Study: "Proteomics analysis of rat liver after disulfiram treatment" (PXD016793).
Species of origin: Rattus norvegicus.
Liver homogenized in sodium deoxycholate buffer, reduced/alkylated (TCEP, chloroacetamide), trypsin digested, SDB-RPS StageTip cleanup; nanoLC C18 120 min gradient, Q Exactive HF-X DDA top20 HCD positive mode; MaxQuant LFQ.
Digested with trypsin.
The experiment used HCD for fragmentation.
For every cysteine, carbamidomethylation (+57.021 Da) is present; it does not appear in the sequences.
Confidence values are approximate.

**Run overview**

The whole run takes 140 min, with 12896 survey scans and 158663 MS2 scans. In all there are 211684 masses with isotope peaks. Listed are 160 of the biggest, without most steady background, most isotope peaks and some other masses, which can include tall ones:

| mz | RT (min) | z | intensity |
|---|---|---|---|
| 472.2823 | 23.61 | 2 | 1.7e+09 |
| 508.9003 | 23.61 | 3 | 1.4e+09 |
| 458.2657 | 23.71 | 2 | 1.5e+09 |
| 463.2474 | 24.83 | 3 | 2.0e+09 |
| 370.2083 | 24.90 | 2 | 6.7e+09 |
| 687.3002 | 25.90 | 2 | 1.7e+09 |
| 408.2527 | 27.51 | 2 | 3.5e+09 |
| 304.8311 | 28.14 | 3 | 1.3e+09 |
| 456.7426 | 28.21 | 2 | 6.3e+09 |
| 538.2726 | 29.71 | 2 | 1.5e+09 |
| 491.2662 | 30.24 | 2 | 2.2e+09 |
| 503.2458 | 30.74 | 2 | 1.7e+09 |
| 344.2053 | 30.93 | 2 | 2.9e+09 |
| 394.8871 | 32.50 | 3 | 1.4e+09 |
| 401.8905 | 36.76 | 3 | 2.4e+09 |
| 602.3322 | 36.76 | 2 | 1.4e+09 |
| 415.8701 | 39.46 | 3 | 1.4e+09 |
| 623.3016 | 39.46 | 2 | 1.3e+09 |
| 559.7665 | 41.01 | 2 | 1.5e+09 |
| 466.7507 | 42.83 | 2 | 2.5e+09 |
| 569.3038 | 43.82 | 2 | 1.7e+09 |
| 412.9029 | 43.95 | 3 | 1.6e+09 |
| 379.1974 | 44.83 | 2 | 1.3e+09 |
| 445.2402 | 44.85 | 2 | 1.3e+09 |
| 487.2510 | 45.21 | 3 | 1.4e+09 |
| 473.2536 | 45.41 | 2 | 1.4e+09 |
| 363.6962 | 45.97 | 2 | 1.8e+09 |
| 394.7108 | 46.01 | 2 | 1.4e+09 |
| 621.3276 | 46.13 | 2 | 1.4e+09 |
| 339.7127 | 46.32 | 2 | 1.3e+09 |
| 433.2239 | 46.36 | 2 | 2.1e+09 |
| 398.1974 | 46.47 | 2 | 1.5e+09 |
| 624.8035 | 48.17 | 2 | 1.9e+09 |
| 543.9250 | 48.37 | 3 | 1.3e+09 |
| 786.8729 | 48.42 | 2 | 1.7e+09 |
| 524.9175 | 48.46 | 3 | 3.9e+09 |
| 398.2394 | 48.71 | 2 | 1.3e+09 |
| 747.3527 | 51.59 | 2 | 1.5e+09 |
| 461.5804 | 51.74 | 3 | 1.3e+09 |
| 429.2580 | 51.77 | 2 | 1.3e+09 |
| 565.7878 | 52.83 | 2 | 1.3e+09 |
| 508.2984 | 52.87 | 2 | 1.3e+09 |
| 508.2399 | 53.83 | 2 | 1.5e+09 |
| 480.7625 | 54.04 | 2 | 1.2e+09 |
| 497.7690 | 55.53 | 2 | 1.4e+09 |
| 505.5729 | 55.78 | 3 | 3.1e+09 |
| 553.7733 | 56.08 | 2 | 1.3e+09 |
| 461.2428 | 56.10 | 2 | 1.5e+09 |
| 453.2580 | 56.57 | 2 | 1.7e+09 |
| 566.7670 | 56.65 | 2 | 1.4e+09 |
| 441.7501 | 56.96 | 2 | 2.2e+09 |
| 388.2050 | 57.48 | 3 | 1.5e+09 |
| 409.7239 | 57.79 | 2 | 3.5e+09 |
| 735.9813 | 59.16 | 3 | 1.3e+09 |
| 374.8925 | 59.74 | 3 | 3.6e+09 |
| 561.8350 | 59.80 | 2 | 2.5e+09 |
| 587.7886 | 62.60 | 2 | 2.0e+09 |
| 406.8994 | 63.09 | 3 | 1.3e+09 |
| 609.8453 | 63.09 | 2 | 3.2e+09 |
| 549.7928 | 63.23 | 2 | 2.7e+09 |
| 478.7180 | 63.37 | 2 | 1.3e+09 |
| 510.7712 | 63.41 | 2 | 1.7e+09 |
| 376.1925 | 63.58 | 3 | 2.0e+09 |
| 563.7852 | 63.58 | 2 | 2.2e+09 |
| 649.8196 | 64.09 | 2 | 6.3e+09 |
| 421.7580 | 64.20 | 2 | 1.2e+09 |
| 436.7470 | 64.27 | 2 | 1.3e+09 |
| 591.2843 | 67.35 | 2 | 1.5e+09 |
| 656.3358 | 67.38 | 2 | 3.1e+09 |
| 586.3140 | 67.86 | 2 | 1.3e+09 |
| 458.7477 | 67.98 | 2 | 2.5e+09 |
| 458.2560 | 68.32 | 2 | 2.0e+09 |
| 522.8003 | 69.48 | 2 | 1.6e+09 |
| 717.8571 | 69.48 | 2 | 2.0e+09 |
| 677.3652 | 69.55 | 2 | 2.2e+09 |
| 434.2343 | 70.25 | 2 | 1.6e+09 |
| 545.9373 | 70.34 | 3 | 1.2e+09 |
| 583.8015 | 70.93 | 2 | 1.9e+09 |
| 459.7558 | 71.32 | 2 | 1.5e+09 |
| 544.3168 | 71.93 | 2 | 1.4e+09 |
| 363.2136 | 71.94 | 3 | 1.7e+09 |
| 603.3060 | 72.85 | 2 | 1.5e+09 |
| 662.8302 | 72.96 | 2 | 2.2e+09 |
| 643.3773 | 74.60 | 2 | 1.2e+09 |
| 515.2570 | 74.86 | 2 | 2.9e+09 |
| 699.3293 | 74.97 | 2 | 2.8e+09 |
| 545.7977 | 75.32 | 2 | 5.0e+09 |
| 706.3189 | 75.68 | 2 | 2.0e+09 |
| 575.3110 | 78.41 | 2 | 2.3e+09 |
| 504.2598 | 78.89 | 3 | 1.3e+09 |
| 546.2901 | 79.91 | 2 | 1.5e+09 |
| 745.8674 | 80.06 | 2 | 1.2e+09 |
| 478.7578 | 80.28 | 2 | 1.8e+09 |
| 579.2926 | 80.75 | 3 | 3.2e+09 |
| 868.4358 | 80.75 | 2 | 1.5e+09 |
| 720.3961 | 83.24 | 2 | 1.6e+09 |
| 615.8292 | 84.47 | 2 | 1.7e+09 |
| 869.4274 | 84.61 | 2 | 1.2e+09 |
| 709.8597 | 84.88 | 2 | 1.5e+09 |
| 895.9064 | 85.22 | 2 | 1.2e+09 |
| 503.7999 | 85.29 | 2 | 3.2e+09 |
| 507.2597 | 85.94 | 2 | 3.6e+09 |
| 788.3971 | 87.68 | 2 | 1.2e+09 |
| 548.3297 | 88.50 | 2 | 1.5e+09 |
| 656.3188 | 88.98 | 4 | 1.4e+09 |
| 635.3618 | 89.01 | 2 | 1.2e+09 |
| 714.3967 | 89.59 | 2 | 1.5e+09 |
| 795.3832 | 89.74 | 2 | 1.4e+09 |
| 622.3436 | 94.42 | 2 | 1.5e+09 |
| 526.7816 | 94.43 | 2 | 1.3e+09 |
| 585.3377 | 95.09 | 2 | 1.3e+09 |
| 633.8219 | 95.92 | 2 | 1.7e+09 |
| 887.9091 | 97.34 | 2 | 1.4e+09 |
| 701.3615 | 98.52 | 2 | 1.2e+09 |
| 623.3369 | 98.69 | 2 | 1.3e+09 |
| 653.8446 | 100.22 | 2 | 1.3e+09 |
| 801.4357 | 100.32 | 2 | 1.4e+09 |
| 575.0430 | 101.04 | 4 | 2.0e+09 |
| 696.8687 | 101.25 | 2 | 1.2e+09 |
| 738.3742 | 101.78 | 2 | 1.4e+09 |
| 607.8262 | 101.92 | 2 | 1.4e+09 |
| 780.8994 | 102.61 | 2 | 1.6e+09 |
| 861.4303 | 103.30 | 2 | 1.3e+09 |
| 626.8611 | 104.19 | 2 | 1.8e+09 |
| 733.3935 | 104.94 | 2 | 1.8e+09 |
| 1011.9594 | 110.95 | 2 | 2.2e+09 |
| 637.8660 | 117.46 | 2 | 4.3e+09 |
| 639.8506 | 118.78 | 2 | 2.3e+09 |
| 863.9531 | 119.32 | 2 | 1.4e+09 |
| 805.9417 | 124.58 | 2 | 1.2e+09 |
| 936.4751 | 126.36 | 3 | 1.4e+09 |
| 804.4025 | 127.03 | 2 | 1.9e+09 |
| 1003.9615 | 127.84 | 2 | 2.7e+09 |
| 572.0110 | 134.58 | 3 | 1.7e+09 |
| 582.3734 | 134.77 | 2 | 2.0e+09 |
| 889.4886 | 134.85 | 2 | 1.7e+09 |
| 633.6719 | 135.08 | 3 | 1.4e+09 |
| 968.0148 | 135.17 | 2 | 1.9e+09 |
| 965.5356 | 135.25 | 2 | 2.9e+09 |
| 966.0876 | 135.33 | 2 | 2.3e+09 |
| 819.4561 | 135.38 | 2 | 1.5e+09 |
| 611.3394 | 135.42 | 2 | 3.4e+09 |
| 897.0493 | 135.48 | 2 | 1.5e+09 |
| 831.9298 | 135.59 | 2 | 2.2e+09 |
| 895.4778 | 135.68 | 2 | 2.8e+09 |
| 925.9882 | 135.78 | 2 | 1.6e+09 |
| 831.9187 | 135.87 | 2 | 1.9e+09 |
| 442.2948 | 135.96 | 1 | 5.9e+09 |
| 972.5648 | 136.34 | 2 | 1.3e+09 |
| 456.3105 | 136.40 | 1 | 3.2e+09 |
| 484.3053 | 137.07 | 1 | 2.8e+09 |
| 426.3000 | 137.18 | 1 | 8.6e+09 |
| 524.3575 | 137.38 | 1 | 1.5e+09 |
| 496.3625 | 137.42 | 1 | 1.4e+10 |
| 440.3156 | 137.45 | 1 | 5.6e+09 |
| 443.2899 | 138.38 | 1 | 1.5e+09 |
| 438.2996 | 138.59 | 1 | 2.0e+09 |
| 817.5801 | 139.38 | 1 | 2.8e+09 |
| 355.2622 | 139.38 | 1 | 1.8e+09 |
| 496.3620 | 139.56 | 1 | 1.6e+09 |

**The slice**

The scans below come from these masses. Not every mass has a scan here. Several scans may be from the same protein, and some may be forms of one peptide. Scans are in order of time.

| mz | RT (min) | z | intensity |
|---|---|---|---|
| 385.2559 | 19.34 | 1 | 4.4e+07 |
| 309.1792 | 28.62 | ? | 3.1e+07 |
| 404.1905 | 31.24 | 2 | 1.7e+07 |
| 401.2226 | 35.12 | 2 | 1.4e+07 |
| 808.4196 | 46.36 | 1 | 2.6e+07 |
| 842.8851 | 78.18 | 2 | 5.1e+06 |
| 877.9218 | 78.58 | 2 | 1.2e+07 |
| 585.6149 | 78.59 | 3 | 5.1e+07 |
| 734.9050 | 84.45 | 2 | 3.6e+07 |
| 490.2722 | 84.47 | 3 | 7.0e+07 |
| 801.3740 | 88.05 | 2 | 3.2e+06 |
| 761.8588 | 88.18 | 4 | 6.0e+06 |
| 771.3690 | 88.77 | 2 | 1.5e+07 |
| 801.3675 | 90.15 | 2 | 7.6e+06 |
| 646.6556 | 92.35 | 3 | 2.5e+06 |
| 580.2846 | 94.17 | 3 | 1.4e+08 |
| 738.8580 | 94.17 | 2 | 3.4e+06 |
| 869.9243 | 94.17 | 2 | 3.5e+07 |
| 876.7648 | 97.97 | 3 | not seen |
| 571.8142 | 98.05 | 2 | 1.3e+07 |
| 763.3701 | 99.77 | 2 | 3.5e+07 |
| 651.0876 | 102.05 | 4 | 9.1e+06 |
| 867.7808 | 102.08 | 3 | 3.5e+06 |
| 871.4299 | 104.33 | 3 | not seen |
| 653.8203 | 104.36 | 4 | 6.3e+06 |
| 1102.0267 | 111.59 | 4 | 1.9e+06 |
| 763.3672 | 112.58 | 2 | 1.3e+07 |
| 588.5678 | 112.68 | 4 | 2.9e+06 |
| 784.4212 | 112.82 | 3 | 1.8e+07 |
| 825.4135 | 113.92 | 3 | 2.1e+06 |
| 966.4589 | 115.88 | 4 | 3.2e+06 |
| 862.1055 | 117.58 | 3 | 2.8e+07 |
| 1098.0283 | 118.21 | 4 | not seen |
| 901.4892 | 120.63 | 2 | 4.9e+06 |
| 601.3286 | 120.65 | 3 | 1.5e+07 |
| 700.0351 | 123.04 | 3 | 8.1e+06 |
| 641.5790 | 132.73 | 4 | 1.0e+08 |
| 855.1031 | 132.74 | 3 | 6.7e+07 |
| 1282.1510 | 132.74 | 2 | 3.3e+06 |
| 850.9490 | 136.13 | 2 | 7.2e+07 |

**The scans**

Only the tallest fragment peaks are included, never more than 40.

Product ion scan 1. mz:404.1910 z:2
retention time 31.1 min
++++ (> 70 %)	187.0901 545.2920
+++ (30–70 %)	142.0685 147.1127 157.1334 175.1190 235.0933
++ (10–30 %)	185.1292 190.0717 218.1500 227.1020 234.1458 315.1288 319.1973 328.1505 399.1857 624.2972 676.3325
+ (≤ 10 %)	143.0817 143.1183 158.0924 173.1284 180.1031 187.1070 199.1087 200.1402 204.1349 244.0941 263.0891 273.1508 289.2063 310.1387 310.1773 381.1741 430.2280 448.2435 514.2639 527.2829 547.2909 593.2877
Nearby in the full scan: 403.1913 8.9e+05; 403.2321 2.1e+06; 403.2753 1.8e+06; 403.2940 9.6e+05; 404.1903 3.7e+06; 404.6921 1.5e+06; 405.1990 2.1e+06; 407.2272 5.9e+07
Match: MMPETAK (very high)
Peak identities:
147.1127 → y1
218.1500 → y2
319.1973 → y3
448.2435 → y4
545.2920 → y5
273.1508 → y5 2+
676.3325 → y6
263.0891 → b2
200.1402 → y2-H2O
430.2280 → y4-H2O
527.2829 → y5-H2O
235.0933 → a2
310.1387 → int. PET-H2O
328.1505 → int. PET
399.1857 → int. PETA

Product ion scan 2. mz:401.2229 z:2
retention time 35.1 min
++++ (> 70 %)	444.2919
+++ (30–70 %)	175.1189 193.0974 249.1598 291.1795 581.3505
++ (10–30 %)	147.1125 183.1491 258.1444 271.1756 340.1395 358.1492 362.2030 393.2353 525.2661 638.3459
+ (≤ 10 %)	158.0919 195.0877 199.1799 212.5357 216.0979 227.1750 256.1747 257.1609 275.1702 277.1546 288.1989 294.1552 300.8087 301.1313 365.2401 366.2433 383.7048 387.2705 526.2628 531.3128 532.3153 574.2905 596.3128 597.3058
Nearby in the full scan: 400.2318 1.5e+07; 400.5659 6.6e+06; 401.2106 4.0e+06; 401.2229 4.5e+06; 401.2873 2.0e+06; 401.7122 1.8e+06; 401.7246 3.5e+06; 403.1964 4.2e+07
Match: unknown

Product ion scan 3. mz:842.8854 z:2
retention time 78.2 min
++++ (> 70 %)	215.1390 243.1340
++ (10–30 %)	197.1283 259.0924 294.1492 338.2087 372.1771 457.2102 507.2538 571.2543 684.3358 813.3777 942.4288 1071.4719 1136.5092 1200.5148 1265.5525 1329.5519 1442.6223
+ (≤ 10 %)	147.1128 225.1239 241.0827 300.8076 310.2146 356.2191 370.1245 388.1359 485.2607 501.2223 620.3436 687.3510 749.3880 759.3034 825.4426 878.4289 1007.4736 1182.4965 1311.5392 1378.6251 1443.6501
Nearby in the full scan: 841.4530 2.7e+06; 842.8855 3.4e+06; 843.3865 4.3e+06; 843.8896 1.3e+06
Match: EIIEEEEEINYM[Oxidation]K (very high)
Peak identities:
147.1128 → y1
294.1492 → y2
457.2102 → y3
571.2543 → y4
684.3358 → y5
813.3777 → y6
942.4288 → y7
1071.4719 → y8
1200.5148 → y9
1329.5519 → y10
1442.6223 → y11
243.1340 → b2
356.2191 → b3
485.2607 → b4
507.2538 → y4-CH4SO
620.3436 → y5-CH4SO
749.3880 → y6-CH4SO
878.4289 → y7-CH4SO
1007.4736 → y8-CH4SO
1136.5092 → y9-CH4SO
1182.4965 → y9-H2O
1265.5525 → y10-CH4SO
1311.5392 → y10-H2O
225.1239 → b2-H2O
338.2087 → b3-H2O
215.1390 → a2
241.0827 → int. EE-H2O
259.0924 → int. EE
370.1245 → int. EEE-H2O
372.1771 → int. IEE
388.1359 → int. EEE
501.2223 → int. IEEE

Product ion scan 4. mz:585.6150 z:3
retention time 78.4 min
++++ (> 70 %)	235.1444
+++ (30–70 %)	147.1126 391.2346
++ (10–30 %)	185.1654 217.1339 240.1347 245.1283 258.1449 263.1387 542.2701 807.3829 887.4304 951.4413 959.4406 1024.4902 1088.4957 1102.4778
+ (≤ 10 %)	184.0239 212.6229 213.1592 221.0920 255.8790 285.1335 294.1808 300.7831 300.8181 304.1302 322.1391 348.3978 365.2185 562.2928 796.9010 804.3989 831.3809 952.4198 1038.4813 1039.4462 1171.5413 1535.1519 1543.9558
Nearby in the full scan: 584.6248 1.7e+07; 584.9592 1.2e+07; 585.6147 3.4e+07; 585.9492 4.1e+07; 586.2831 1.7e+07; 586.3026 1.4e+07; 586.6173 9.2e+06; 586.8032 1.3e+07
Match: VYGTVFHM[Oxidation]NQGNPFK (very high)
Peak identities:
147.1126 → y1
294.1808 → y2
391.2346 → y3
562.2928 → y5
1088.4957 → y9
263.1387 → b2
804.3989 → b7
951.4413 → b8
887.4304 → y8-CH4SO
1024.4902 → y9-CH4SO
245.1283 → b2-H2O
235.1444 → a2
221.0920 → int. YG
240.1347 → int. GTV-H2O
258.1449 → int. GTV
285.1335 → int. FH
304.1302 → int. YGT-H2O
322.1391 → int. YGT

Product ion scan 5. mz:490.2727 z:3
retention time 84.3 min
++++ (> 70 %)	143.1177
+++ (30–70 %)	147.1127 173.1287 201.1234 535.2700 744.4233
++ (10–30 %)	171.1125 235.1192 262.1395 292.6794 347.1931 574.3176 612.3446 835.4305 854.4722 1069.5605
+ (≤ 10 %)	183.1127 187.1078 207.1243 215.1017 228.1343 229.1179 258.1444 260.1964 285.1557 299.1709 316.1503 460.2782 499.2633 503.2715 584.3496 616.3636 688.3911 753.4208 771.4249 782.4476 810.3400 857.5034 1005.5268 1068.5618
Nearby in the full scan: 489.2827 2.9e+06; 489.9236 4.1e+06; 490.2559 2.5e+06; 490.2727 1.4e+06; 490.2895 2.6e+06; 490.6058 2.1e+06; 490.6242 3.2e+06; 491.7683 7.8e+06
Match: LSSLDVTHAALVDK (very high)
Peak identities:
147.1127 → y1
262.1395 → y2
616.3636 → y6
753.4208 → y7
854.4722 → y8
1068.5618 → y10
201.1234 → b2
183.1127 → b2-H2O
835.4305 → b8-H2O
173.1287 → a2
316.1503 → int. SLD

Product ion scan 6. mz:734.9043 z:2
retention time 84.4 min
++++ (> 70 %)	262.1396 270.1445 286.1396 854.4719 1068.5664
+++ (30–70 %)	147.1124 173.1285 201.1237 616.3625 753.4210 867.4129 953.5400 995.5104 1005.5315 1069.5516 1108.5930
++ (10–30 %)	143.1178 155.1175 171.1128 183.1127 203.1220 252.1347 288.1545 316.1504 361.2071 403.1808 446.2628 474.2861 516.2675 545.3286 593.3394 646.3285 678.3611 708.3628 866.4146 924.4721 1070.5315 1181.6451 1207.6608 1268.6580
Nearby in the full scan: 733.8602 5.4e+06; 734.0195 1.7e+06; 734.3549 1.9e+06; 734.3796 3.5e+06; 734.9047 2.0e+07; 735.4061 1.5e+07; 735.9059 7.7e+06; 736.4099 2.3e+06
Same neutral mass as scan 5, in a different charge state and at about the same time. Recurring here: that scan's b2, y1, y2, y6, y7, y8 and y10.
Match: LSSLDVTHAALVDK (very high)
Peak identities:
147.1124 → y1
262.1396 → y2
361.2071 → y3
474.2861 → y4
545.3286 → y5
616.3625 → y6
753.4210 → y7
854.4719 → y8
953.5400 → y9
1068.5664 → y10
1181.6451 → y11
678.3611 → y13 2+
201.1237 → b2
288.1545 → b3
516.2675 → b5
924.4721 → b9
995.5104 → b10
1108.5930 → b11
1207.6608 → b12
183.1127 → b2-H2O
270.1445 → b3-H2O
173.1285 → a2
316.1504 → int. SLD
403.1808 → int. SSLD

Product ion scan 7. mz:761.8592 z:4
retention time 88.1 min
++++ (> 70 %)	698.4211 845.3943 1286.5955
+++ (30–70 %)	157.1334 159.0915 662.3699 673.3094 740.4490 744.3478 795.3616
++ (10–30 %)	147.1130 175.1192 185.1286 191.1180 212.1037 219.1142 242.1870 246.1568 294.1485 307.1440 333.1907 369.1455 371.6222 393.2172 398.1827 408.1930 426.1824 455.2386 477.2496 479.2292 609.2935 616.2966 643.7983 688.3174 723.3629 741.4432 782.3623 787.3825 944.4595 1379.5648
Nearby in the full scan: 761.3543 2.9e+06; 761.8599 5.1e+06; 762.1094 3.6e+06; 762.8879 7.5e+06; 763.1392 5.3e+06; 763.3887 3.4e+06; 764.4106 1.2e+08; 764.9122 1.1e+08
Match: not identified

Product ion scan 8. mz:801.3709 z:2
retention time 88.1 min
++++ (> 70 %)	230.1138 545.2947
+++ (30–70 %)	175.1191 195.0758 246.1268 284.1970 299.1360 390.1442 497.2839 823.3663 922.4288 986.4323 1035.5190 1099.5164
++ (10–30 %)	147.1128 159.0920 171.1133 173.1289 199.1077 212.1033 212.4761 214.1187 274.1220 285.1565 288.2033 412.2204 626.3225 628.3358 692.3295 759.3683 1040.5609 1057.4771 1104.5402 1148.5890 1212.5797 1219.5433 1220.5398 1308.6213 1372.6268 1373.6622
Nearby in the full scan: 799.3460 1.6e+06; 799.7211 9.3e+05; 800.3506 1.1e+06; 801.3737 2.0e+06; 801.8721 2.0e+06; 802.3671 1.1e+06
Match: TQCILYMM[Oxidation]PETAK (very high)
Peak identities:
147.1128 → y1
545.2947 → y5
692.3295 → y6
823.3663 → y7
986.4323 → y8
1099.5164 → y9
1372.6268 → y11
230.1138 → b2
390.1442 → b3
759.3683 → y7-CH4SO
922.4288 → y8-CH4SO
1035.5190 → y9-CH4SO
212.1033 → b2-H2O
1219.5433 → b10-CH4SO
246.1268 → int. CI-CO
274.1220 → int. CI
1220.5398 → b10-CH4SO 13C

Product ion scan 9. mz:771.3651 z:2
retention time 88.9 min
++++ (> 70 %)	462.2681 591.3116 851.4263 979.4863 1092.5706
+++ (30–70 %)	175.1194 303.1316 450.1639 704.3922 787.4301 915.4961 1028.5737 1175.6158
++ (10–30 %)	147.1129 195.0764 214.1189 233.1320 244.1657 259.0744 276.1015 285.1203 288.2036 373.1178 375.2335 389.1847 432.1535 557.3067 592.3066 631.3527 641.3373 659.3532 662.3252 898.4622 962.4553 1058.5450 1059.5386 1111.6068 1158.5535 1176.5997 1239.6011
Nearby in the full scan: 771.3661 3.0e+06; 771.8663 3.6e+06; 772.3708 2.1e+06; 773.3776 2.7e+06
Match: SSQM[Oxidation]LQM[Oxidation]LESSLR (high)
Peak identities:
175.1194 → y1
288.2036 → y2
375.2335 → y3
462.2681 → y4
591.3116 → y5
704.3922 → y6
851.4263 → y7
979.4863 → y8
1092.5706 → y9
1239.6011 → y10
303.1316 → b3
450.1639 → b4
787.4301 → y7-CH4SO
962.4553 → y8-NH3
1028.5737 → y9-CH4SO
285.1203 → b3-H2O
432.1535 → b4-H2O
276.1015 → int. QM[Oxidation]
389.1847 → int. QM[Oxidation]L

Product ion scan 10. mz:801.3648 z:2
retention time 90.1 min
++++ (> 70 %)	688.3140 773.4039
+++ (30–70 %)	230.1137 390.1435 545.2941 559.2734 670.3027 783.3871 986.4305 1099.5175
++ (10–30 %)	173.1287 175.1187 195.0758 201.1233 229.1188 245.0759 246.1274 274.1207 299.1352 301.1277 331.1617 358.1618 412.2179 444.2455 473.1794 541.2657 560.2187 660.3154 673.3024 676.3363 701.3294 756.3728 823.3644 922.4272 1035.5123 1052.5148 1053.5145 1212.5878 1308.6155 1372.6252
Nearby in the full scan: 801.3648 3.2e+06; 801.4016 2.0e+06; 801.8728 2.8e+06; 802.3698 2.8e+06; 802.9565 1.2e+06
The same precursor as scan 8, but 2 min later. A modification may sit on another residue here, which would move the fragments between the two sites. Recurring here: scan 8's b2, b3, y5, y7, y8, y9 and y11.
Match: TQCILYM[Oxidation]MPETAK (high)
Peak identities:
545.2941 → y5
676.3363 → y6
823.3644 → y7
986.4305 → y8
1099.5175 → y9
1212.5878 → y10
1372.6252 → y11
230.1137 → b2
390.1435 → b3
201.1233 → y2-NH3
922.4272 → y8-CH4SO
1035.5123 → y9-CH4SO
541.2657 → y9-H2O 2+

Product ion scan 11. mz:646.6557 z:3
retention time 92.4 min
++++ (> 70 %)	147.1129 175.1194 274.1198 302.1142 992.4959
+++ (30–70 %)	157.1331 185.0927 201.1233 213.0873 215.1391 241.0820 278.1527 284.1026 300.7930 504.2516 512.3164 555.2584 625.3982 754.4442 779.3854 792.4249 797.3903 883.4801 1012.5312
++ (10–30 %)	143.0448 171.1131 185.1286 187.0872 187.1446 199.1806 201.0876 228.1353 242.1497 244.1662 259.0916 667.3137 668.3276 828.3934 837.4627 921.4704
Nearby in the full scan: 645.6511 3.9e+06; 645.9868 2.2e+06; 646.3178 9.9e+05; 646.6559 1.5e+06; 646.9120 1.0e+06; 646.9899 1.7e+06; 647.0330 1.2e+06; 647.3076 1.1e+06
Match: IREIIEEEEEINYMK (very high)
Peak identities:
147.1129 → y1
278.1527 → y2
555.2584 → y4
797.3903 → y6
512.3164 → b4
625.3982 → b5
754.4442 → b6
883.4801 → b7
1012.5312 → b8
779.3854 → y6-H2O

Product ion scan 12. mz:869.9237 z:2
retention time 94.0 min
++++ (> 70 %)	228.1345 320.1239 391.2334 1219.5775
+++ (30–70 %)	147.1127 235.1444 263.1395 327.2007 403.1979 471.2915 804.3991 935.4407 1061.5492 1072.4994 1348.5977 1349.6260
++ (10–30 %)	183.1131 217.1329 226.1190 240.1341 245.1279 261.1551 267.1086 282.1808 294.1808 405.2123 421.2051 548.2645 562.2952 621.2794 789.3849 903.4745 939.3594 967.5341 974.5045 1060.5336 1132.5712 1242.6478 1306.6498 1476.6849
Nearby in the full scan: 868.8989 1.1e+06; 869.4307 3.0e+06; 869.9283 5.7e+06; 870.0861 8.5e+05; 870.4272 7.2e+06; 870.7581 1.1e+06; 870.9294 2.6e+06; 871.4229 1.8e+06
Against scan 4, this peptide measures about 15.99 Da lighter. The peaks in common include that scan's b2, b7, y1, y2, y3 and y5. Moved by the same mass: scan 4's b8 to 935.4407, y9 to 1072.4994.
Match: VYGTVFHMNQGNPFK (very high)
Peak identities:
147.1127 → y1
294.1808 → y2
391.2334 → y3
562.2952 → y5
1072.4994 → y9
1219.5775 → y10
1476.6849 → y13
263.1395 → b2
421.2051 → b4
804.3991 → b7
935.4407 → b8
1348.5977 → b12
245.1279 → b2-H2O
403.1979 → b4-H2O
235.1444 → a2
405.2123 → int. GTVF

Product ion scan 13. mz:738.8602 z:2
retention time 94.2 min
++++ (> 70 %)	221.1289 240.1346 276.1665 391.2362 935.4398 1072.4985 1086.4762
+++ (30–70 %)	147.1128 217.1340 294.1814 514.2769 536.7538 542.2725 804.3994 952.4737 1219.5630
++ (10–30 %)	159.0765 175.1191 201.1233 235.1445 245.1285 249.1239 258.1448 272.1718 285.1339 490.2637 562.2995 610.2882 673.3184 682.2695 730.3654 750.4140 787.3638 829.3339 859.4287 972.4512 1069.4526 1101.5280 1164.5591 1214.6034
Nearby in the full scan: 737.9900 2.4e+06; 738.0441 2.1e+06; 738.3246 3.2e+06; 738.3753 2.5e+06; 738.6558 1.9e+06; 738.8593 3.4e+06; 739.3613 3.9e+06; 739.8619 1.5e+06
Compared with scan 12, the neutral mass is about 262.13 Da lighter. The two peak together, so the shorter may have broken off the longer in the ion source. Recurring here: that scan's y1, y2, y3, y5, y9 and y10. Moved by the same mass: scan 12's b4 to 159.0765 (b2 here), b7 to 542.2725 (b5 here), b8 to 673.3184 (b6 here), b12 to 1086.4762 (b10 here).
Match: GTVFHMNQGNPFK (very high)
Peak identities:
147.1128 → y1
294.1814 → y2
391.2362 → y3
562.2995 → y5
804.3994 → y7
935.4398 → y8
1072.4985 → y9
536.7538 → y9 2+
1219.5630 → y10
610.2882 → y10 2+
159.0765 → b2
258.1448 → b3
542.2725 → b5
673.3184 → b6
787.3638 → b7
1086.4762 → b10
240.1346 → b3-H2O
1069.4526 → b10-NH3
514.2769 → a5
201.1233 → int. TV
217.1340 → int. PF-CO
245.1285 → int. PF
285.1339 → int. FH

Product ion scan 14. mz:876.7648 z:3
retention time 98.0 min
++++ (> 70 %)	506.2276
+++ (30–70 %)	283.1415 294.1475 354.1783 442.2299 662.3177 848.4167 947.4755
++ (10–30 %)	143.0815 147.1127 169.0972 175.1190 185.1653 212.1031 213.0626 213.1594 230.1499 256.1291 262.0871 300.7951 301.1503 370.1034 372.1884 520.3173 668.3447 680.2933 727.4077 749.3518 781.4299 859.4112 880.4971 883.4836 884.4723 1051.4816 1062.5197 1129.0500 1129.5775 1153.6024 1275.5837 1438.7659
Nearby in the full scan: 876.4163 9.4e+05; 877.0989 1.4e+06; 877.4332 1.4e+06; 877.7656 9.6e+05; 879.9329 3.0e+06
Match: AAGTAPSGAHTEPWTFVVVKDPDM[Oxidation]K (high)
Peak identities:
147.1127 → y1
294.1475 → y2
506.2276 → y4
749.3518 → y6
848.4167 → y7
1129.0500 → y20 2+
143.0815 → b2
301.1503 → b4
372.1884 → b5
1051.4816 → b12
230.1499 → y2-CH4SO
442.2299 → y4-CH4SO
883.4836 → y8-CH4SO
283.1415 → b4-H2O
354.1783 → b5-H2O
169.0972 → int. AP
256.1291 → int. APS

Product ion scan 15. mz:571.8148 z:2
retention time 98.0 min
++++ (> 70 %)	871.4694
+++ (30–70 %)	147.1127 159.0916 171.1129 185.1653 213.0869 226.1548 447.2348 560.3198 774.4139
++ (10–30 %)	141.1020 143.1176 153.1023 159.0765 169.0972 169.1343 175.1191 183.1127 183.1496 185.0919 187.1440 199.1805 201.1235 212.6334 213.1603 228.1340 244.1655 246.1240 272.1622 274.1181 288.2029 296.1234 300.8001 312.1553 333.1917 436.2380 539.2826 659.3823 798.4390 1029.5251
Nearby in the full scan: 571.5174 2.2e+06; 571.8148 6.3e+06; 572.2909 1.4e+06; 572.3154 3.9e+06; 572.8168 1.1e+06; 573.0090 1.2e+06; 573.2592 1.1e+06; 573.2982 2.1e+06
Match: LGTPDVINWK (very high)
Peak identities:
147.1127 → y1
333.1917 → y2
447.2348 → y3
560.3198 → y4
659.3823 → y5
774.4139 → y6
871.4694 → y7
436.2380 → y7 2+
1029.5251 → y9
171.1129 → b2
272.1622 → b3
153.1023 → b2-H2O
143.1176 → a2
244.1655 → a3
159.0765 → int. GT
185.0919 → int. PD-CO
185.1653 → int. VI-CO
213.0869 → int. PD
213.1603 → int. VI
228.1340 → int. IN
312.1553 → int. PDV
539.2826 → int. PDVIN
159.0916 → imm(W)

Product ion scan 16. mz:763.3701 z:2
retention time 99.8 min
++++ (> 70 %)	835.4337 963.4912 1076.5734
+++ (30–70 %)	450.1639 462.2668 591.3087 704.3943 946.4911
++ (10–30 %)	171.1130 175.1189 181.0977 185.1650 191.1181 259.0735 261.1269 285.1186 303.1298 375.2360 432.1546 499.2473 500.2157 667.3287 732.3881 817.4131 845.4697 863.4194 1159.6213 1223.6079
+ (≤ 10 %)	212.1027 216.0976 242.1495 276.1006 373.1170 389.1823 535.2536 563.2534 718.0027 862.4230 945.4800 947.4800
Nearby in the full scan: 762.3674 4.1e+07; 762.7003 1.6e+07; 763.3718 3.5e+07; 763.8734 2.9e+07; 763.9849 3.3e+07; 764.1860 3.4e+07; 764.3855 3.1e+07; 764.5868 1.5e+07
Relative to scan 9, this peptide measures about 15.99 Da lighter. The peaks in common include scan 9's b3, b4, y1, y3, y4, y5 and y6. Moved by the same mass: that scan's y7 to 835.4337, y8 to 963.4912, y9 to 1076.5734, y10 to 1223.6079.
Match: SSQM[Oxidation]LQMLESSLR (very high)
Peak identities:
175.1189 → y1
375.2360 → y3
462.2668 → y4
591.3087 → y5
704.3943 → y6
835.4337 → y7
963.4912 → y8
1076.5734 → y9
1223.6079 → y10
303.1298 → b3
450.1639 → b4
563.2534 → b5
945.4800 → y8-H2O
667.3287 → y11-H2O 2+
285.1186 → b3-H2O
432.1546 → b4-H2O
499.2473 → b5-CH4SO
535.2536 → a5
216.0976 → int. SQ
242.1495 → int. LQ
261.1269 → int. M[Oxidation]L
276.1006 → int. QM[Oxidation]
389.1823 → int. QM[Oxidation]L

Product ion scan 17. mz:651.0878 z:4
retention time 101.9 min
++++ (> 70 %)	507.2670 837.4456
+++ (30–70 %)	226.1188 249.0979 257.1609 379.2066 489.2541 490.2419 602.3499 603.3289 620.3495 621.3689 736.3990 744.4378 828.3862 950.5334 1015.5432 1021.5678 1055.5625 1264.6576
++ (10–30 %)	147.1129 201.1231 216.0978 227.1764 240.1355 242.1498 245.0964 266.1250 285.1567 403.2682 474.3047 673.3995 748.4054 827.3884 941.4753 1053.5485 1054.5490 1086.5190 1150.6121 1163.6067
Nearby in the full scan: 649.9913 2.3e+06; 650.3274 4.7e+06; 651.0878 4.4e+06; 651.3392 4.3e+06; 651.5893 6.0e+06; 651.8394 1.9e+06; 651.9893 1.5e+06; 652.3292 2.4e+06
Match: QHLQIQSSQSSLNEAITDFAAGKK (very high)
Peak identities:
147.1129 → y1
403.2682 → y4
474.3047 → y5
621.3689 → y6
736.3990 → y7
837.4456 → y8
950.5334 → y9
1021.5678 → y10
1150.6121 → y11
1264.6576 → y12
266.1250 → b2
379.2066 → b3
507.2670 → b4
620.3495 → b5
748.4054 → b6
249.0979 → b2-NH3
489.2541 → b4-H2O
490.2419 → b4-NH3
602.3499 → b5-H2O
603.3289 → b5-NH3
201.1231 → int. SL
216.0978 → int. QS
242.1498 → int. LQ
257.1609 → int. AGK

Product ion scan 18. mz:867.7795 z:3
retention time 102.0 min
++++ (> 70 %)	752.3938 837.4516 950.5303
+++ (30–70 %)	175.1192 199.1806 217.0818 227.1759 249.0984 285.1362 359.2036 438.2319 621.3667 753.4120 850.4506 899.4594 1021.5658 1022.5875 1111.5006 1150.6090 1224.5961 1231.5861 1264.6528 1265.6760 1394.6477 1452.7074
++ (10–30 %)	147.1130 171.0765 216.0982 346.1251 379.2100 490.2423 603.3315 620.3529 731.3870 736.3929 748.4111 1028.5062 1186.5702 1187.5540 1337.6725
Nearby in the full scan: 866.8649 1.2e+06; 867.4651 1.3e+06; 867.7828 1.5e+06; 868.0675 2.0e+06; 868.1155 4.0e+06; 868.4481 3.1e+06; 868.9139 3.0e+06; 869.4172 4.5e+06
Same neutral mass as scan 17, in a different charge state and at about the same time. Shared peaks include scan 17's y1, y6, y7, y8, y9, y10, y11 and y12.
Match: QHLQIQSSQSSLNEAITDFAAGKK (very high)
Peak identities:
147.1130 → y1
621.3667 → y6
736.3929 → y7
837.4516 → y8
950.5303 → y9
1021.5658 → y10
1150.6090 → y11
1264.6528 → y12
379.2100 → b3
620.3529 → b5
748.4111 → b6
1224.5961 → b11
1337.6725 → b12
249.0984 → b2-NH3
490.2423 → b4-NH3
603.3315 → b5-NH3
731.3870 → b6-NH3
216.0982 → int. QS
217.0818 → int. TD

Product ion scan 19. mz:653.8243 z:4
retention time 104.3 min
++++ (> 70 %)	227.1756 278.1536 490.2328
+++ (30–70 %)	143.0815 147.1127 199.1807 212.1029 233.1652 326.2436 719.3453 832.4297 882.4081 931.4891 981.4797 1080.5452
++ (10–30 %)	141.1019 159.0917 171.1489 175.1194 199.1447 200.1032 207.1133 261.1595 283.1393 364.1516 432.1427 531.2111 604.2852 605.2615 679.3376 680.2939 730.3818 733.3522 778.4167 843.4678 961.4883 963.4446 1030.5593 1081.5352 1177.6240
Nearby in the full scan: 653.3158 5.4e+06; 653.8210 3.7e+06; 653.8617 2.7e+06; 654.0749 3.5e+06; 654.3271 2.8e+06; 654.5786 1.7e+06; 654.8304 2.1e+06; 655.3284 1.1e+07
Relative to scan 14, this peptide measures about 16.00 Da lighter. Recurring here: scan 14's b2 and y1. Shifted by that mass: that scan's y4 to 490.2328, y6 to 733.3522, y7 to 832.4297.
Match: AAGTAPSGAHTEPWTFVVVKDPDMK (high)
Peak identities:
147.1127 → y1
278.1536 → y2
490.2328 → y4
605.2615 → y5
733.3522 → y6
832.4297 → y7
931.4891 → y8
1030.5593 → y9
1177.6240 → y10
143.0815 → b2
200.1032 → b3
283.1393 → b4-H2O
159.0917 → imm(W)

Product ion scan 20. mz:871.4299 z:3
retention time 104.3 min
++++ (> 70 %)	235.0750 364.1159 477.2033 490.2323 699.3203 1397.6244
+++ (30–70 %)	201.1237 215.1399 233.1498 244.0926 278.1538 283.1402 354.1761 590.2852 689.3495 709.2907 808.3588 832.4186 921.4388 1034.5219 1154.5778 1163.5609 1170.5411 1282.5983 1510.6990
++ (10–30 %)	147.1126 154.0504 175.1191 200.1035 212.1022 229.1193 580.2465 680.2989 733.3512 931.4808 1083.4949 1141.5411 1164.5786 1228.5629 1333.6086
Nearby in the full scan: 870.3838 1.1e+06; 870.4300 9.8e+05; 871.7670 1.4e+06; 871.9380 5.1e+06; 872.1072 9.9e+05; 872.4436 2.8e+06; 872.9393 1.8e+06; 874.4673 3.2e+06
The same neutral mass as scan 19, in a different charge state and at about the same time. Recurring here: that scan's b3, y1, y2, y4, y6, y7 and y8.
Match: AAGTAPSGAHTEPWTFVVVKDPDMK (high)
Peak identities:
147.1126 → y1
278.1538 → y2
490.2323 → y4
733.3512 → y6
832.4186 → y7
931.4808 → y8
200.1035 → b3
283.1402 → b4-H2O
354.1761 → b5-H2O
Probably co-isolated: SM[Oxidation]ELLVEHQAQDILT [z=2] - y2 233.1498, b2 235.0750, b3 364.1159, b4 477.2033, b5 590.2852, b6 689.3495

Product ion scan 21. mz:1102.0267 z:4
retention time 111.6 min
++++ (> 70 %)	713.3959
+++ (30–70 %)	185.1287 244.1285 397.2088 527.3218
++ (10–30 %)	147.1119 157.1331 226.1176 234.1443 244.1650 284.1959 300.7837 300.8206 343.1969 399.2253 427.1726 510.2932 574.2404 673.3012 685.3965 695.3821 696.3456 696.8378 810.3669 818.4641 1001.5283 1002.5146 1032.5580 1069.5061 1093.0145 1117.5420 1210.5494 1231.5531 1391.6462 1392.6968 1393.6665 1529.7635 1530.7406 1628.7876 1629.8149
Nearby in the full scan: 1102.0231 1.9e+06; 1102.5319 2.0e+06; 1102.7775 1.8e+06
Match: ALVDKWPDFNTVVVRPQEQDM[Oxidation]ADDLDHHTNTYQIYSK (high)
Peak identities:
147.1119 → y1
234.1443 → y2
397.2088 → y3
510.2932 → y4
1117.5420 → y9
1391.6462 → y11
696.3456 → y11 2+
1231.5531 → y31 3+
185.1287 → b2
284.1959 → b3
399.2253 → b4
527.3218 → b5
713.3959 → b6
1393.6665 → b24 2+
695.3821 → b6-H2O
157.1331 → a2
226.1176 → int. PQ
244.1285 → int. DK
343.1969 → int. VDK

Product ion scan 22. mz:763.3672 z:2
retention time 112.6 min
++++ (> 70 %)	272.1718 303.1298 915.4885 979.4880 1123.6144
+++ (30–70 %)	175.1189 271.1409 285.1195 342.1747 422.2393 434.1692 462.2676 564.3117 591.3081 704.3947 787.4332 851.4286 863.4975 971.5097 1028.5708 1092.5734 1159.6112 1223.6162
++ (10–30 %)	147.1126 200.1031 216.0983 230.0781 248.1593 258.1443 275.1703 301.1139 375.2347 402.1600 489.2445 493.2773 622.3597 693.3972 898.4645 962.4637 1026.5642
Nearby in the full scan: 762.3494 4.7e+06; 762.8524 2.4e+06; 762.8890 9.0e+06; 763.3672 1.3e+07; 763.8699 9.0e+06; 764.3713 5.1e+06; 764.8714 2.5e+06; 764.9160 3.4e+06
The same precursor as scan 16, but 13 min later. A modification may sit on another residue here, which would move the fragments between the two sites. Recurring here: that scan's b3, y1, y3, y4, y5, y6 and y10.
Match: SSQMLQM[Oxidation]LESSLR (high)
Peak identities:
175.1189 → y1
375.2347 → y3
462.2676 → y4
591.3081 → y5
704.3947 → y6
851.4286 → y7
979.4880 → y8
1092.5734 → y9
1223.6162 → y10
303.1298 → b3
434.1692 → b4
787.4332 → y7-CH4SO
915.4885 → y8-CH4SO
962.4637 → y8-NH3
1028.5708 → y9-CH4SO
1159.6112 → y10-CH4SO
285.1195 → b3-H2O
216.0983 → int. SQ

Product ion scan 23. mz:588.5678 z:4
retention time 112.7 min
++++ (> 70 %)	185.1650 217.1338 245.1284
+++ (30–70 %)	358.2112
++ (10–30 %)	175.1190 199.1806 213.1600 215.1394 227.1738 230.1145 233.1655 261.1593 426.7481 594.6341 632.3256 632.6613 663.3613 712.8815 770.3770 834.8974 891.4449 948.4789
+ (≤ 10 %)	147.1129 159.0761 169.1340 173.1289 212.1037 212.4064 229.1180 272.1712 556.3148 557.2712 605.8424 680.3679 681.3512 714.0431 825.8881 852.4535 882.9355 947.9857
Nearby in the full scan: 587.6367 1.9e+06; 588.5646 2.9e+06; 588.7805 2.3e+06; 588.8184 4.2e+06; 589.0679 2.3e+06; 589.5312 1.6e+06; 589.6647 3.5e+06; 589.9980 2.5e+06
Match: LVPFLLEDTENLDRNPGRPR (very high)
Peak identities:
175.1190 → y1
272.1712 → y2
426.7481 → y7 2+
712.8815 → y12 2+
770.3770 → y13 2+
834.8974 → y14 2+
891.4449 → y15 2+
594.6341 → y15 3+
947.9857 → y16 2+
632.3256 → y16 3+
681.3512 → y17 3+
213.1600 → b2
825.8881 → y14-H2O 2+
882.9355 → y15-NH3 2+
185.1650 → a2
358.2112 → int. PFL
632.6613 → y16 3+ 13C
948.4789 → y16 2+ 13C

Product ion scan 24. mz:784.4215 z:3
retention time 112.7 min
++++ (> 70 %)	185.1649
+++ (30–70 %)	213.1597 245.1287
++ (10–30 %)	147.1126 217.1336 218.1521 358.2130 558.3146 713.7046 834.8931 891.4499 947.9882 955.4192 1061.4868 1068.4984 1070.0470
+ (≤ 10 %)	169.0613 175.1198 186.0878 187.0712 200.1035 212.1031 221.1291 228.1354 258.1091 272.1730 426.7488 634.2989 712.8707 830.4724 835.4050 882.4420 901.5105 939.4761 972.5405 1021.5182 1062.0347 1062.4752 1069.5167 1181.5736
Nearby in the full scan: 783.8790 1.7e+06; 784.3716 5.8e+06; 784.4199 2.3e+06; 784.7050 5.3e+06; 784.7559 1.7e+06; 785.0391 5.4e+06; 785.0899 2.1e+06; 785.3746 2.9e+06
Same neutral mass as scan 23, at another charge and at about the same time. The peaks in common include scan 23's b2, y1, y2, y7 2+, y12 2+, y14 2+, y15 2+ and y16 2+.
Match: LVPFLLEDTENLDRNPGRPR (high)
Peak identities:
175.1198 → y1
272.1730 → y2
426.7488 → y7 2+
712.8707 → y12 2+
834.8931 → y14 2+
891.4499 → y15 2+
947.9882 → y16 2+
1021.5182 → y17 2+
1070.0470 → y18 2+
713.7046 → y18 3+
213.1597 → b2
882.4420 → y15-H2O 2+
939.4761 → y16-NH3 2+
185.1649 → a2
212.1031 → int. NP
217.1336 → int. PF-CO
228.1354 → int. NL
245.1287 → int. PF
358.2130 → int. PFL

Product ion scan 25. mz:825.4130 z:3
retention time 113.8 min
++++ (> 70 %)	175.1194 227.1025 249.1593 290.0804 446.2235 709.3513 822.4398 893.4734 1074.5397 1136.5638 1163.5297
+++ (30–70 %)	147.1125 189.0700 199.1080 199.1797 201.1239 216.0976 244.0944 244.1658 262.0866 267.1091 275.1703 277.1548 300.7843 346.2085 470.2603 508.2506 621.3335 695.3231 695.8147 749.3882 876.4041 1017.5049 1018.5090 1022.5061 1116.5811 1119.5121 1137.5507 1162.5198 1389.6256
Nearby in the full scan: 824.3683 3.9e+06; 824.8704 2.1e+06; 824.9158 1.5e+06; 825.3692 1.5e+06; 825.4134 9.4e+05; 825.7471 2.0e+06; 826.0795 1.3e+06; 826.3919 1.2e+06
Match: Q[Deamidated]HLQIQSSQSSLNEAITDFAAGK (high); QHLQ[Deamidated]IQSSQSSLNEAITDFAAGK (very low)
Peak identities (top candidate):
147.1125 → y1
275.1703 → y3
346.2085 → y4
709.3513 → y7
822.4398 → y8
893.4734 → y9
1022.5061 → y10
1136.5638 → y11
267.1091 → b2
508.2506 → b4
621.3335 → b5
749.3882 → b6

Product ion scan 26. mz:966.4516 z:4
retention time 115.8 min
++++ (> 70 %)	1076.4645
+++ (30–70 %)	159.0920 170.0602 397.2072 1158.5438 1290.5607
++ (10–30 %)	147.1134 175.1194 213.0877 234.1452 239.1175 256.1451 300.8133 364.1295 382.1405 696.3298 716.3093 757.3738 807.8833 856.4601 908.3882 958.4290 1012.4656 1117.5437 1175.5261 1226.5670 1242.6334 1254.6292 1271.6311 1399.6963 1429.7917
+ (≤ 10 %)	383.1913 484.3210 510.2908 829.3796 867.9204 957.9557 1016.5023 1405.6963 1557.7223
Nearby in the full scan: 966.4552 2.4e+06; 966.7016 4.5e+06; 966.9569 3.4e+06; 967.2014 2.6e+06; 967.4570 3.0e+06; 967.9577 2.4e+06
Compared with scan 21, the neutral mass is about 542.30 Da lighter. The peaks in common include that scan's y1, y2, y3, y4, y9 and y11 2+.
Match: WPDFNTVVVRPQEQDMADDLDHHTNTYQIYSK (high)
Peak identities:
147.1134 → y1
234.1452 → y2
397.2072 → y3
510.2908 → y4
1016.5023 → y8
1117.5437 → y9
1254.6292 → y10
696.3298 → y11 2+
867.9204 → y14 2+
256.1451 → a2
159.0920 → imm(W)

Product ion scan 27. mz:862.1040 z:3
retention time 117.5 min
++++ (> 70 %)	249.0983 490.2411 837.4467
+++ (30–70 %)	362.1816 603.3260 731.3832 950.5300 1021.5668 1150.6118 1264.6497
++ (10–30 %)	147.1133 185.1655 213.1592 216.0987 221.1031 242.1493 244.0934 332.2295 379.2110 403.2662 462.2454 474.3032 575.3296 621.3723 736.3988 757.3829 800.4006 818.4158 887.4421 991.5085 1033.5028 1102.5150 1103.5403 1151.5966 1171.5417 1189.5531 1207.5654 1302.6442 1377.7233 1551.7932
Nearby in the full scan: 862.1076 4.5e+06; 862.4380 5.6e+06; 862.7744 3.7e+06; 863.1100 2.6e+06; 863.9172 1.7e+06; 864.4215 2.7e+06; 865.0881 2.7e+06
Compared with scan 18, this peptide measures about 17.03 Da lighter. The peaks in common include scan 18's y1, y6, y7, y8, y9, y10, y11 and y12. Shifted by that mass: that scan's b3 to 362.1816, b5 to 603.3260, b6 to 731.3832, b11 to 1207.5654.
Match: [Gln->pyro-Glu]-QHLQIQSSQSSLNEAITDFAAGKK (very high)
Peak identities:
147.1133 → y1
332.2295 → y3
403.2662 → y4
474.3032 → y5
621.3723 → y6
736.3988 → y7
837.4467 → y8
950.5300 → y9
1021.5668 → y10
1150.6118 → y11
1264.6497 → y12
1551.7932 → y15
249.0983 → b2
362.1816 → b3
490.2411 → b4
603.3260 → b5
731.3832 → b6
818.4158 → b7
1033.5028 → b9
1207.5654 → b11
800.4006 → b7-H2O
887.4421 → b8-H2O
1189.5531 → b11-H2O
1302.6442 → b12-H2O
221.1031 → a2
462.2454 → a4
575.3296 → a5
216.0987 → int. QS
242.1493 → int. LQ
244.0934 → int. NE
379.2110 → int. HLQ

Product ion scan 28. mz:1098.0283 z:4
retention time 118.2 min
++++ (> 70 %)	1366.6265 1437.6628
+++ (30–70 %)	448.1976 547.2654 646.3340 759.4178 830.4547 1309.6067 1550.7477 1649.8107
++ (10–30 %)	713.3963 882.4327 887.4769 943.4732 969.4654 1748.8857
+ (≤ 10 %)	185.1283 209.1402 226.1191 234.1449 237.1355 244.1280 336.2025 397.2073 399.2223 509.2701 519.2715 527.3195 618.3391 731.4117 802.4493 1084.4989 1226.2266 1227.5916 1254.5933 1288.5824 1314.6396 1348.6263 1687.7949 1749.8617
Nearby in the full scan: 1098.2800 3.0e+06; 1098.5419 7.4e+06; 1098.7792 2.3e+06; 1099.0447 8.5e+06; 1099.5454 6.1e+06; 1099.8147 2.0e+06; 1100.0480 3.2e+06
Relative to scan 21, the neutral mass is about 15.99 Da lighter. The peaks in common include scan 21's b2, b4, b5, b6, y2 and y3. Moved by the same mass, divided by the ion's charge: scan 21's y31 3+ to 1226.2266.
Match: ALVDKWPDFNTVVVRPQEQDMADDLDHHTNTYQIYSK (low)
Peak identities:
234.1449 → y2
397.2073 → y3
1254.5933 → y10
1226.2266 → y31 3+
185.1283 → b2
399.2223 → b4
527.3195 → b5
713.3963 → b6
Probably co-isolated: YFHVVIAGPQDSPFEGGTFK [z=2] - b3 448.1976, y5 509.2701, b4 547.2654, b5 646.3340, b6 759.4178, b7 830.4547, y8 882.4327, b8 887.4769, y9 969.4654, y10 1084.4989, y12 1309.6067, b12 1314.6396, y13 1366.6265, y14 1437.6628, y15 1550.7477, y16 1649.8107, y17 1748.8857

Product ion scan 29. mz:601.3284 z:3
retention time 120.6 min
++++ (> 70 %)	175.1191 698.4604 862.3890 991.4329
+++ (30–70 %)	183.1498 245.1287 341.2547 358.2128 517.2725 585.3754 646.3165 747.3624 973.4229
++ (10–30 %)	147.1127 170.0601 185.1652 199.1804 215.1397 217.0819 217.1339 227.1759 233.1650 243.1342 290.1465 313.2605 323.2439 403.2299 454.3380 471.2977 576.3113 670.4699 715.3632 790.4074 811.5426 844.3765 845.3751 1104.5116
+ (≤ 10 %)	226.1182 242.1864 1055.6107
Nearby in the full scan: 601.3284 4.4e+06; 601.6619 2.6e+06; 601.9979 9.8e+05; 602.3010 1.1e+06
Match: KLVPFLLEDTENLDR (very high)
Peak identities:
175.1191 → y1
290.1465 → y2
403.2299 → y3
517.2725 → y4
646.3165 → y5
747.3624 → y6
862.3890 → y7
991.4329 → y8
1104.5116 → y9
242.1864 → b2
341.2547 → b3
585.3754 → b5
698.4604 → b6
811.5426 → b7
1055.6107 → b9
844.3765 → y7-H2O
973.4229 → y8-H2O
323.2439 → b3-H2O
313.2605 → a3
670.4699 → a6
199.1804 → int. LL-CO
215.1397 → int. LE-CO
217.0819 → int. DT
217.1339 → int. PF-CO
227.1759 → int. LL
243.1342 → int. LE
245.1287 → int. PF
358.2128 → int. PFL
471.2977 → int. PFLL
715.3632 → int. PFLLED
845.3751 → y7-H2O 13C

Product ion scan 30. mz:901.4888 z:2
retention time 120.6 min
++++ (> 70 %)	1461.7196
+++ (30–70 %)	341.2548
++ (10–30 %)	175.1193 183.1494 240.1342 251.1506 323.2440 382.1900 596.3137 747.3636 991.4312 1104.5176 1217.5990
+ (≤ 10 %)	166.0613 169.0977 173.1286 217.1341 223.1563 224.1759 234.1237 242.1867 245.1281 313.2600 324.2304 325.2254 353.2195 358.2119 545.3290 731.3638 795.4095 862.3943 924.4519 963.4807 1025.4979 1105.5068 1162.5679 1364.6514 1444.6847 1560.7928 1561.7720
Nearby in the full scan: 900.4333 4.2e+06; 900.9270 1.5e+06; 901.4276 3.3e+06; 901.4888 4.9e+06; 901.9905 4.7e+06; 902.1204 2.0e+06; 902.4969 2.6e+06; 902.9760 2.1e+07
The same neutral mass as scan 29, at another charge and at about the same time. The peaks in common include that scan's b2, b3, y1, y6, y7, y8 and y9.
Match: KLVPFLLEDTENLDR (very high)
Peak identities:
175.1193 → y1
747.3636 → y6
862.3943 → y7
991.4312 → y8
1104.5176 → y9
1217.5990 → y10
1461.7196 → y12
731.3638 → y12 2+
1560.7928 → y13
242.1867 → b2
341.2548 → b3
1444.6847 → y12-NH3
224.1759 → b2-H2O
323.2440 → b3-H2O
324.2304 → b3-NH3
313.2600 → a3
217.1341 → int. PF-CO
245.1281 → int. PF
358.2119 → int. PFL

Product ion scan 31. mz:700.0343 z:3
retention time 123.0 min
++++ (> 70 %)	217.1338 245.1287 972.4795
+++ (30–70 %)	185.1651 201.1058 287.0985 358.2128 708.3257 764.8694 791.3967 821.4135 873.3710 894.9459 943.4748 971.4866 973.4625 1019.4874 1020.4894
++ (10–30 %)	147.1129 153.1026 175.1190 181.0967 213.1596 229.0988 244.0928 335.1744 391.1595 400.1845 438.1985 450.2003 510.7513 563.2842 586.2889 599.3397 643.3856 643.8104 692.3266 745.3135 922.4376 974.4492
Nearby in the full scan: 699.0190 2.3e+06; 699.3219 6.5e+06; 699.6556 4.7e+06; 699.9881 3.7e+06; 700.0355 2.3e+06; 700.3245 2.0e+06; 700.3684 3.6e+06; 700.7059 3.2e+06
Relative to scan 23, the neutral mass is about 253.16 Da lighter. Recurring here: that scan's b2 and y1. Moved by the same mass, divided by the ion's charge: that scan's y12 2+ to 586.2889 (y10 2+ here), y13 2+ to 643.8104 (y11 2+ here), y14 2+ to 708.3257 (y12 2+ here), y15 2+ to 764.8694 (y13 2+ here), y16 2+ to 821.4135 (y14 2+ here).
Match: LVPFLLEDTENLDRNPGR (very high)
Peak identities:
175.1190 → y1
599.3397 → y5
586.2889 → y10 2+
643.8104 → y11 2+
708.3257 → y12 2+
764.8694 → y13 2+
821.4135 → y14 2+
894.9459 → y15 2+
943.4748 → y16 2+
213.1596 → b2
185.1651 → a2
358.2128 → int. PFL

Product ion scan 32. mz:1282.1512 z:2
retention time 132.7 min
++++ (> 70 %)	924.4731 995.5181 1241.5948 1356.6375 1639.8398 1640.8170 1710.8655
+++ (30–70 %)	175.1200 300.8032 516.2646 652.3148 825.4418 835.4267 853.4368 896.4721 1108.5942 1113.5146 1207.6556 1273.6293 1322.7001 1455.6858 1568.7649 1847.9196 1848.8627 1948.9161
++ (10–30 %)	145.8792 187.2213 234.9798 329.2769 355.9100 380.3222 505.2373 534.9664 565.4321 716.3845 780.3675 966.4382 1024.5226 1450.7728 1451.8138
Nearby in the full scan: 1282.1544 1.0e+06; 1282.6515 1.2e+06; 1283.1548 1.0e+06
Relative to scan 5, this peptide measures about 1094.49 Da heavier. Shifted by that mass: that scan's y1 to 1241.5948 (y10 here), y2 to 1356.6375 (y11 here), y6 to 1710.8655 (y15 here), y7 to 1847.9196 (y16 here).
Match: LSSLDVTHAALVDKFWQFGGSER (very high)
Peak identities:
175.1200 → y1
505.2373 → y5
652.3148 → y6
780.3675 → y7
966.4382 → y8
1113.5146 → y9
1241.5948 → y10
1356.6375 → y11
1455.6858 → y12
1568.7649 → y13
1639.8398 → y14
1710.8655 → y15
1847.9196 → y16
1024.5226 → y18 2+
516.2646 → b5
716.3845 → b7
853.4368 → b8
924.4731 → b9
995.5181 → b10
1108.5942 → b11
1207.6556 → b12
1322.7001 → b13
1450.7728 → b14
835.4267 → b8-H2O
825.4418 → a8
1273.6293 → p-NH3 2+

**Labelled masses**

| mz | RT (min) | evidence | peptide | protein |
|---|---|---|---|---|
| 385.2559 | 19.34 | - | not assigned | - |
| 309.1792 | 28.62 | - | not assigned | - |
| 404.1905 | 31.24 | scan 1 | MMPETAK | Glyatl1 |
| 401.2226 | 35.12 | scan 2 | not assigned | - |
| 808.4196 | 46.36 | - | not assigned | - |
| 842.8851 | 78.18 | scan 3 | EIIEEEEEINYM[Oxidation]K | Iyd |
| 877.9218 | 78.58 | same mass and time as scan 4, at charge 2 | VYGTVFHM[Oxidation]NQGNPFK | Glyatl1 |
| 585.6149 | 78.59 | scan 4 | VYGTVFHM[Oxidation]NQGNPFK | Glyatl1 |
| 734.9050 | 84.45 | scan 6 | LSSLDVTHAALVDK | Glyatl1 |
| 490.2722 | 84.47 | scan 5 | LSSLDVTHAALVDK | Glyatl1 |
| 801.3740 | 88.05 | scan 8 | TQCILYMM[Oxidation]PETAK | Glyatl1 |
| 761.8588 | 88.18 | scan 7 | not assigned | - |
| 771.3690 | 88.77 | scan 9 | SSQM[Oxidation]LQM[Oxidation]LESSLR | Glyatl1 |
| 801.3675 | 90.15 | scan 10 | TQCILYM[Oxidation]MPETAK | Glyatl1 |
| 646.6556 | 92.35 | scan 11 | IREIIEEEEEINYMK | Iyd |
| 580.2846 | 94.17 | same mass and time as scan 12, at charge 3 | VYGTVFHMNQGNPFK | Glyatl1 |
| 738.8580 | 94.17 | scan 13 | GTVFHMNQGNPFK | Glyatl1 |
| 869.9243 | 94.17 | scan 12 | VYGTVFHMNQGNPFK | Glyatl1 |
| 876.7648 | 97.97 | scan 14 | AAGTAPSGAHTEPWTFVVVKDPDM[Oxidation]K | Iyd |
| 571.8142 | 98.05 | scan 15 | LGTPDVINWK | Glyatl1 |
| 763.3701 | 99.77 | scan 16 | SSQM[Oxidation]LQMLESSLR | Glyatl1 |
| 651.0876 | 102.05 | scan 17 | QHLQIQSSQSSLNEAITDFAAGKK | Glyatl1 |
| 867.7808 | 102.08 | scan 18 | QHLQIQSSQSSLNEAITDFAAGKK | Glyatl1 |
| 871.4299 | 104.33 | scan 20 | AAGTAPSGAHTEPWTFVVVKDPDMK | Iyd |
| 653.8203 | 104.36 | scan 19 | AAGTAPSGAHTEPWTFVVVKDPDMK | Iyd |
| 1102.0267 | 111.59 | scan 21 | ALVDKWPDFNTVVVRPQEQDM[Oxidation]ADDLDHHTNTYQIYSK | Glyatl1 |
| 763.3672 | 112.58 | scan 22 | SSQMLQM[Oxidation]LESSLR | Glyatl1 |
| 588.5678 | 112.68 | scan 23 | LVPFLLEDTENLDRNPGRPR | Glyatl1 |
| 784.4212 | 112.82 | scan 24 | LVPFLLEDTENLDRNPGRPR | Glyatl1 |
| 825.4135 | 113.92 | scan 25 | Q[Deamidated]HLQIQSSQSSLNEAITDFAAGK (site uncertain) | Glyatl1 |
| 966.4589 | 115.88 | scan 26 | WPDFNTVVVRPQEQDMADDLDHHTNTYQIYSK | Glyatl1 |
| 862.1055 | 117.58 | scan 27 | [Gln->pyro-Glu]-QHLQIQSSQSSLNEAITDFAAGKK | Glyatl1 |
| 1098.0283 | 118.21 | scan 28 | ALVDKWPDFNTVVVRPQEQDMADDLDHHTNTYQIYSK (uncertain) | Glyatl1, if the peptide is right |
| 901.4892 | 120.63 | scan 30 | KLVPFLLEDTENLDR | Glyatl1 |
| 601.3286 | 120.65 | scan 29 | KLVPFLLEDTENLDR | Glyatl1 |
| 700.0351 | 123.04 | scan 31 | LVPFLLEDTENLDRNPGR | Glyatl1 |
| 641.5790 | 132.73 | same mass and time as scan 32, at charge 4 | LSSLDVTHAALVDKFWQFGGSER | Glyatl1 |
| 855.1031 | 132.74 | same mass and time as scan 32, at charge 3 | LSSLDVTHAALVDKFWQFGGSER | Glyatl1 |
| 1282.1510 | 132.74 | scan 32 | LSSLDVTHAALVDKFWQFGGSER | Glyatl1 |
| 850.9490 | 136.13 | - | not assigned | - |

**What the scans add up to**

- Scans 1, 4, 5, 6, 8, 9, 10, 12, 13, 15, 16, 17, 18, 21, 22, 23, 24, 25, 26, 27, 29, 30, 31 and 32: 15 peptides of Glycine N-acyltransferase-like protein (Glyatl1, B1H250). These scans cover residues 6-18, 27-41, 44-80, 89-122, 128-161 and 170-192 of its 296 residues. Scan 28 may belong here too.
- Scans 3, 11, 14, 19 and 20: 3 peptides of Iodotyrosine deiodinase 1 (Iyd, Q5BK17). These scans cover residues 118-142 and 145-159 of its 285 residues.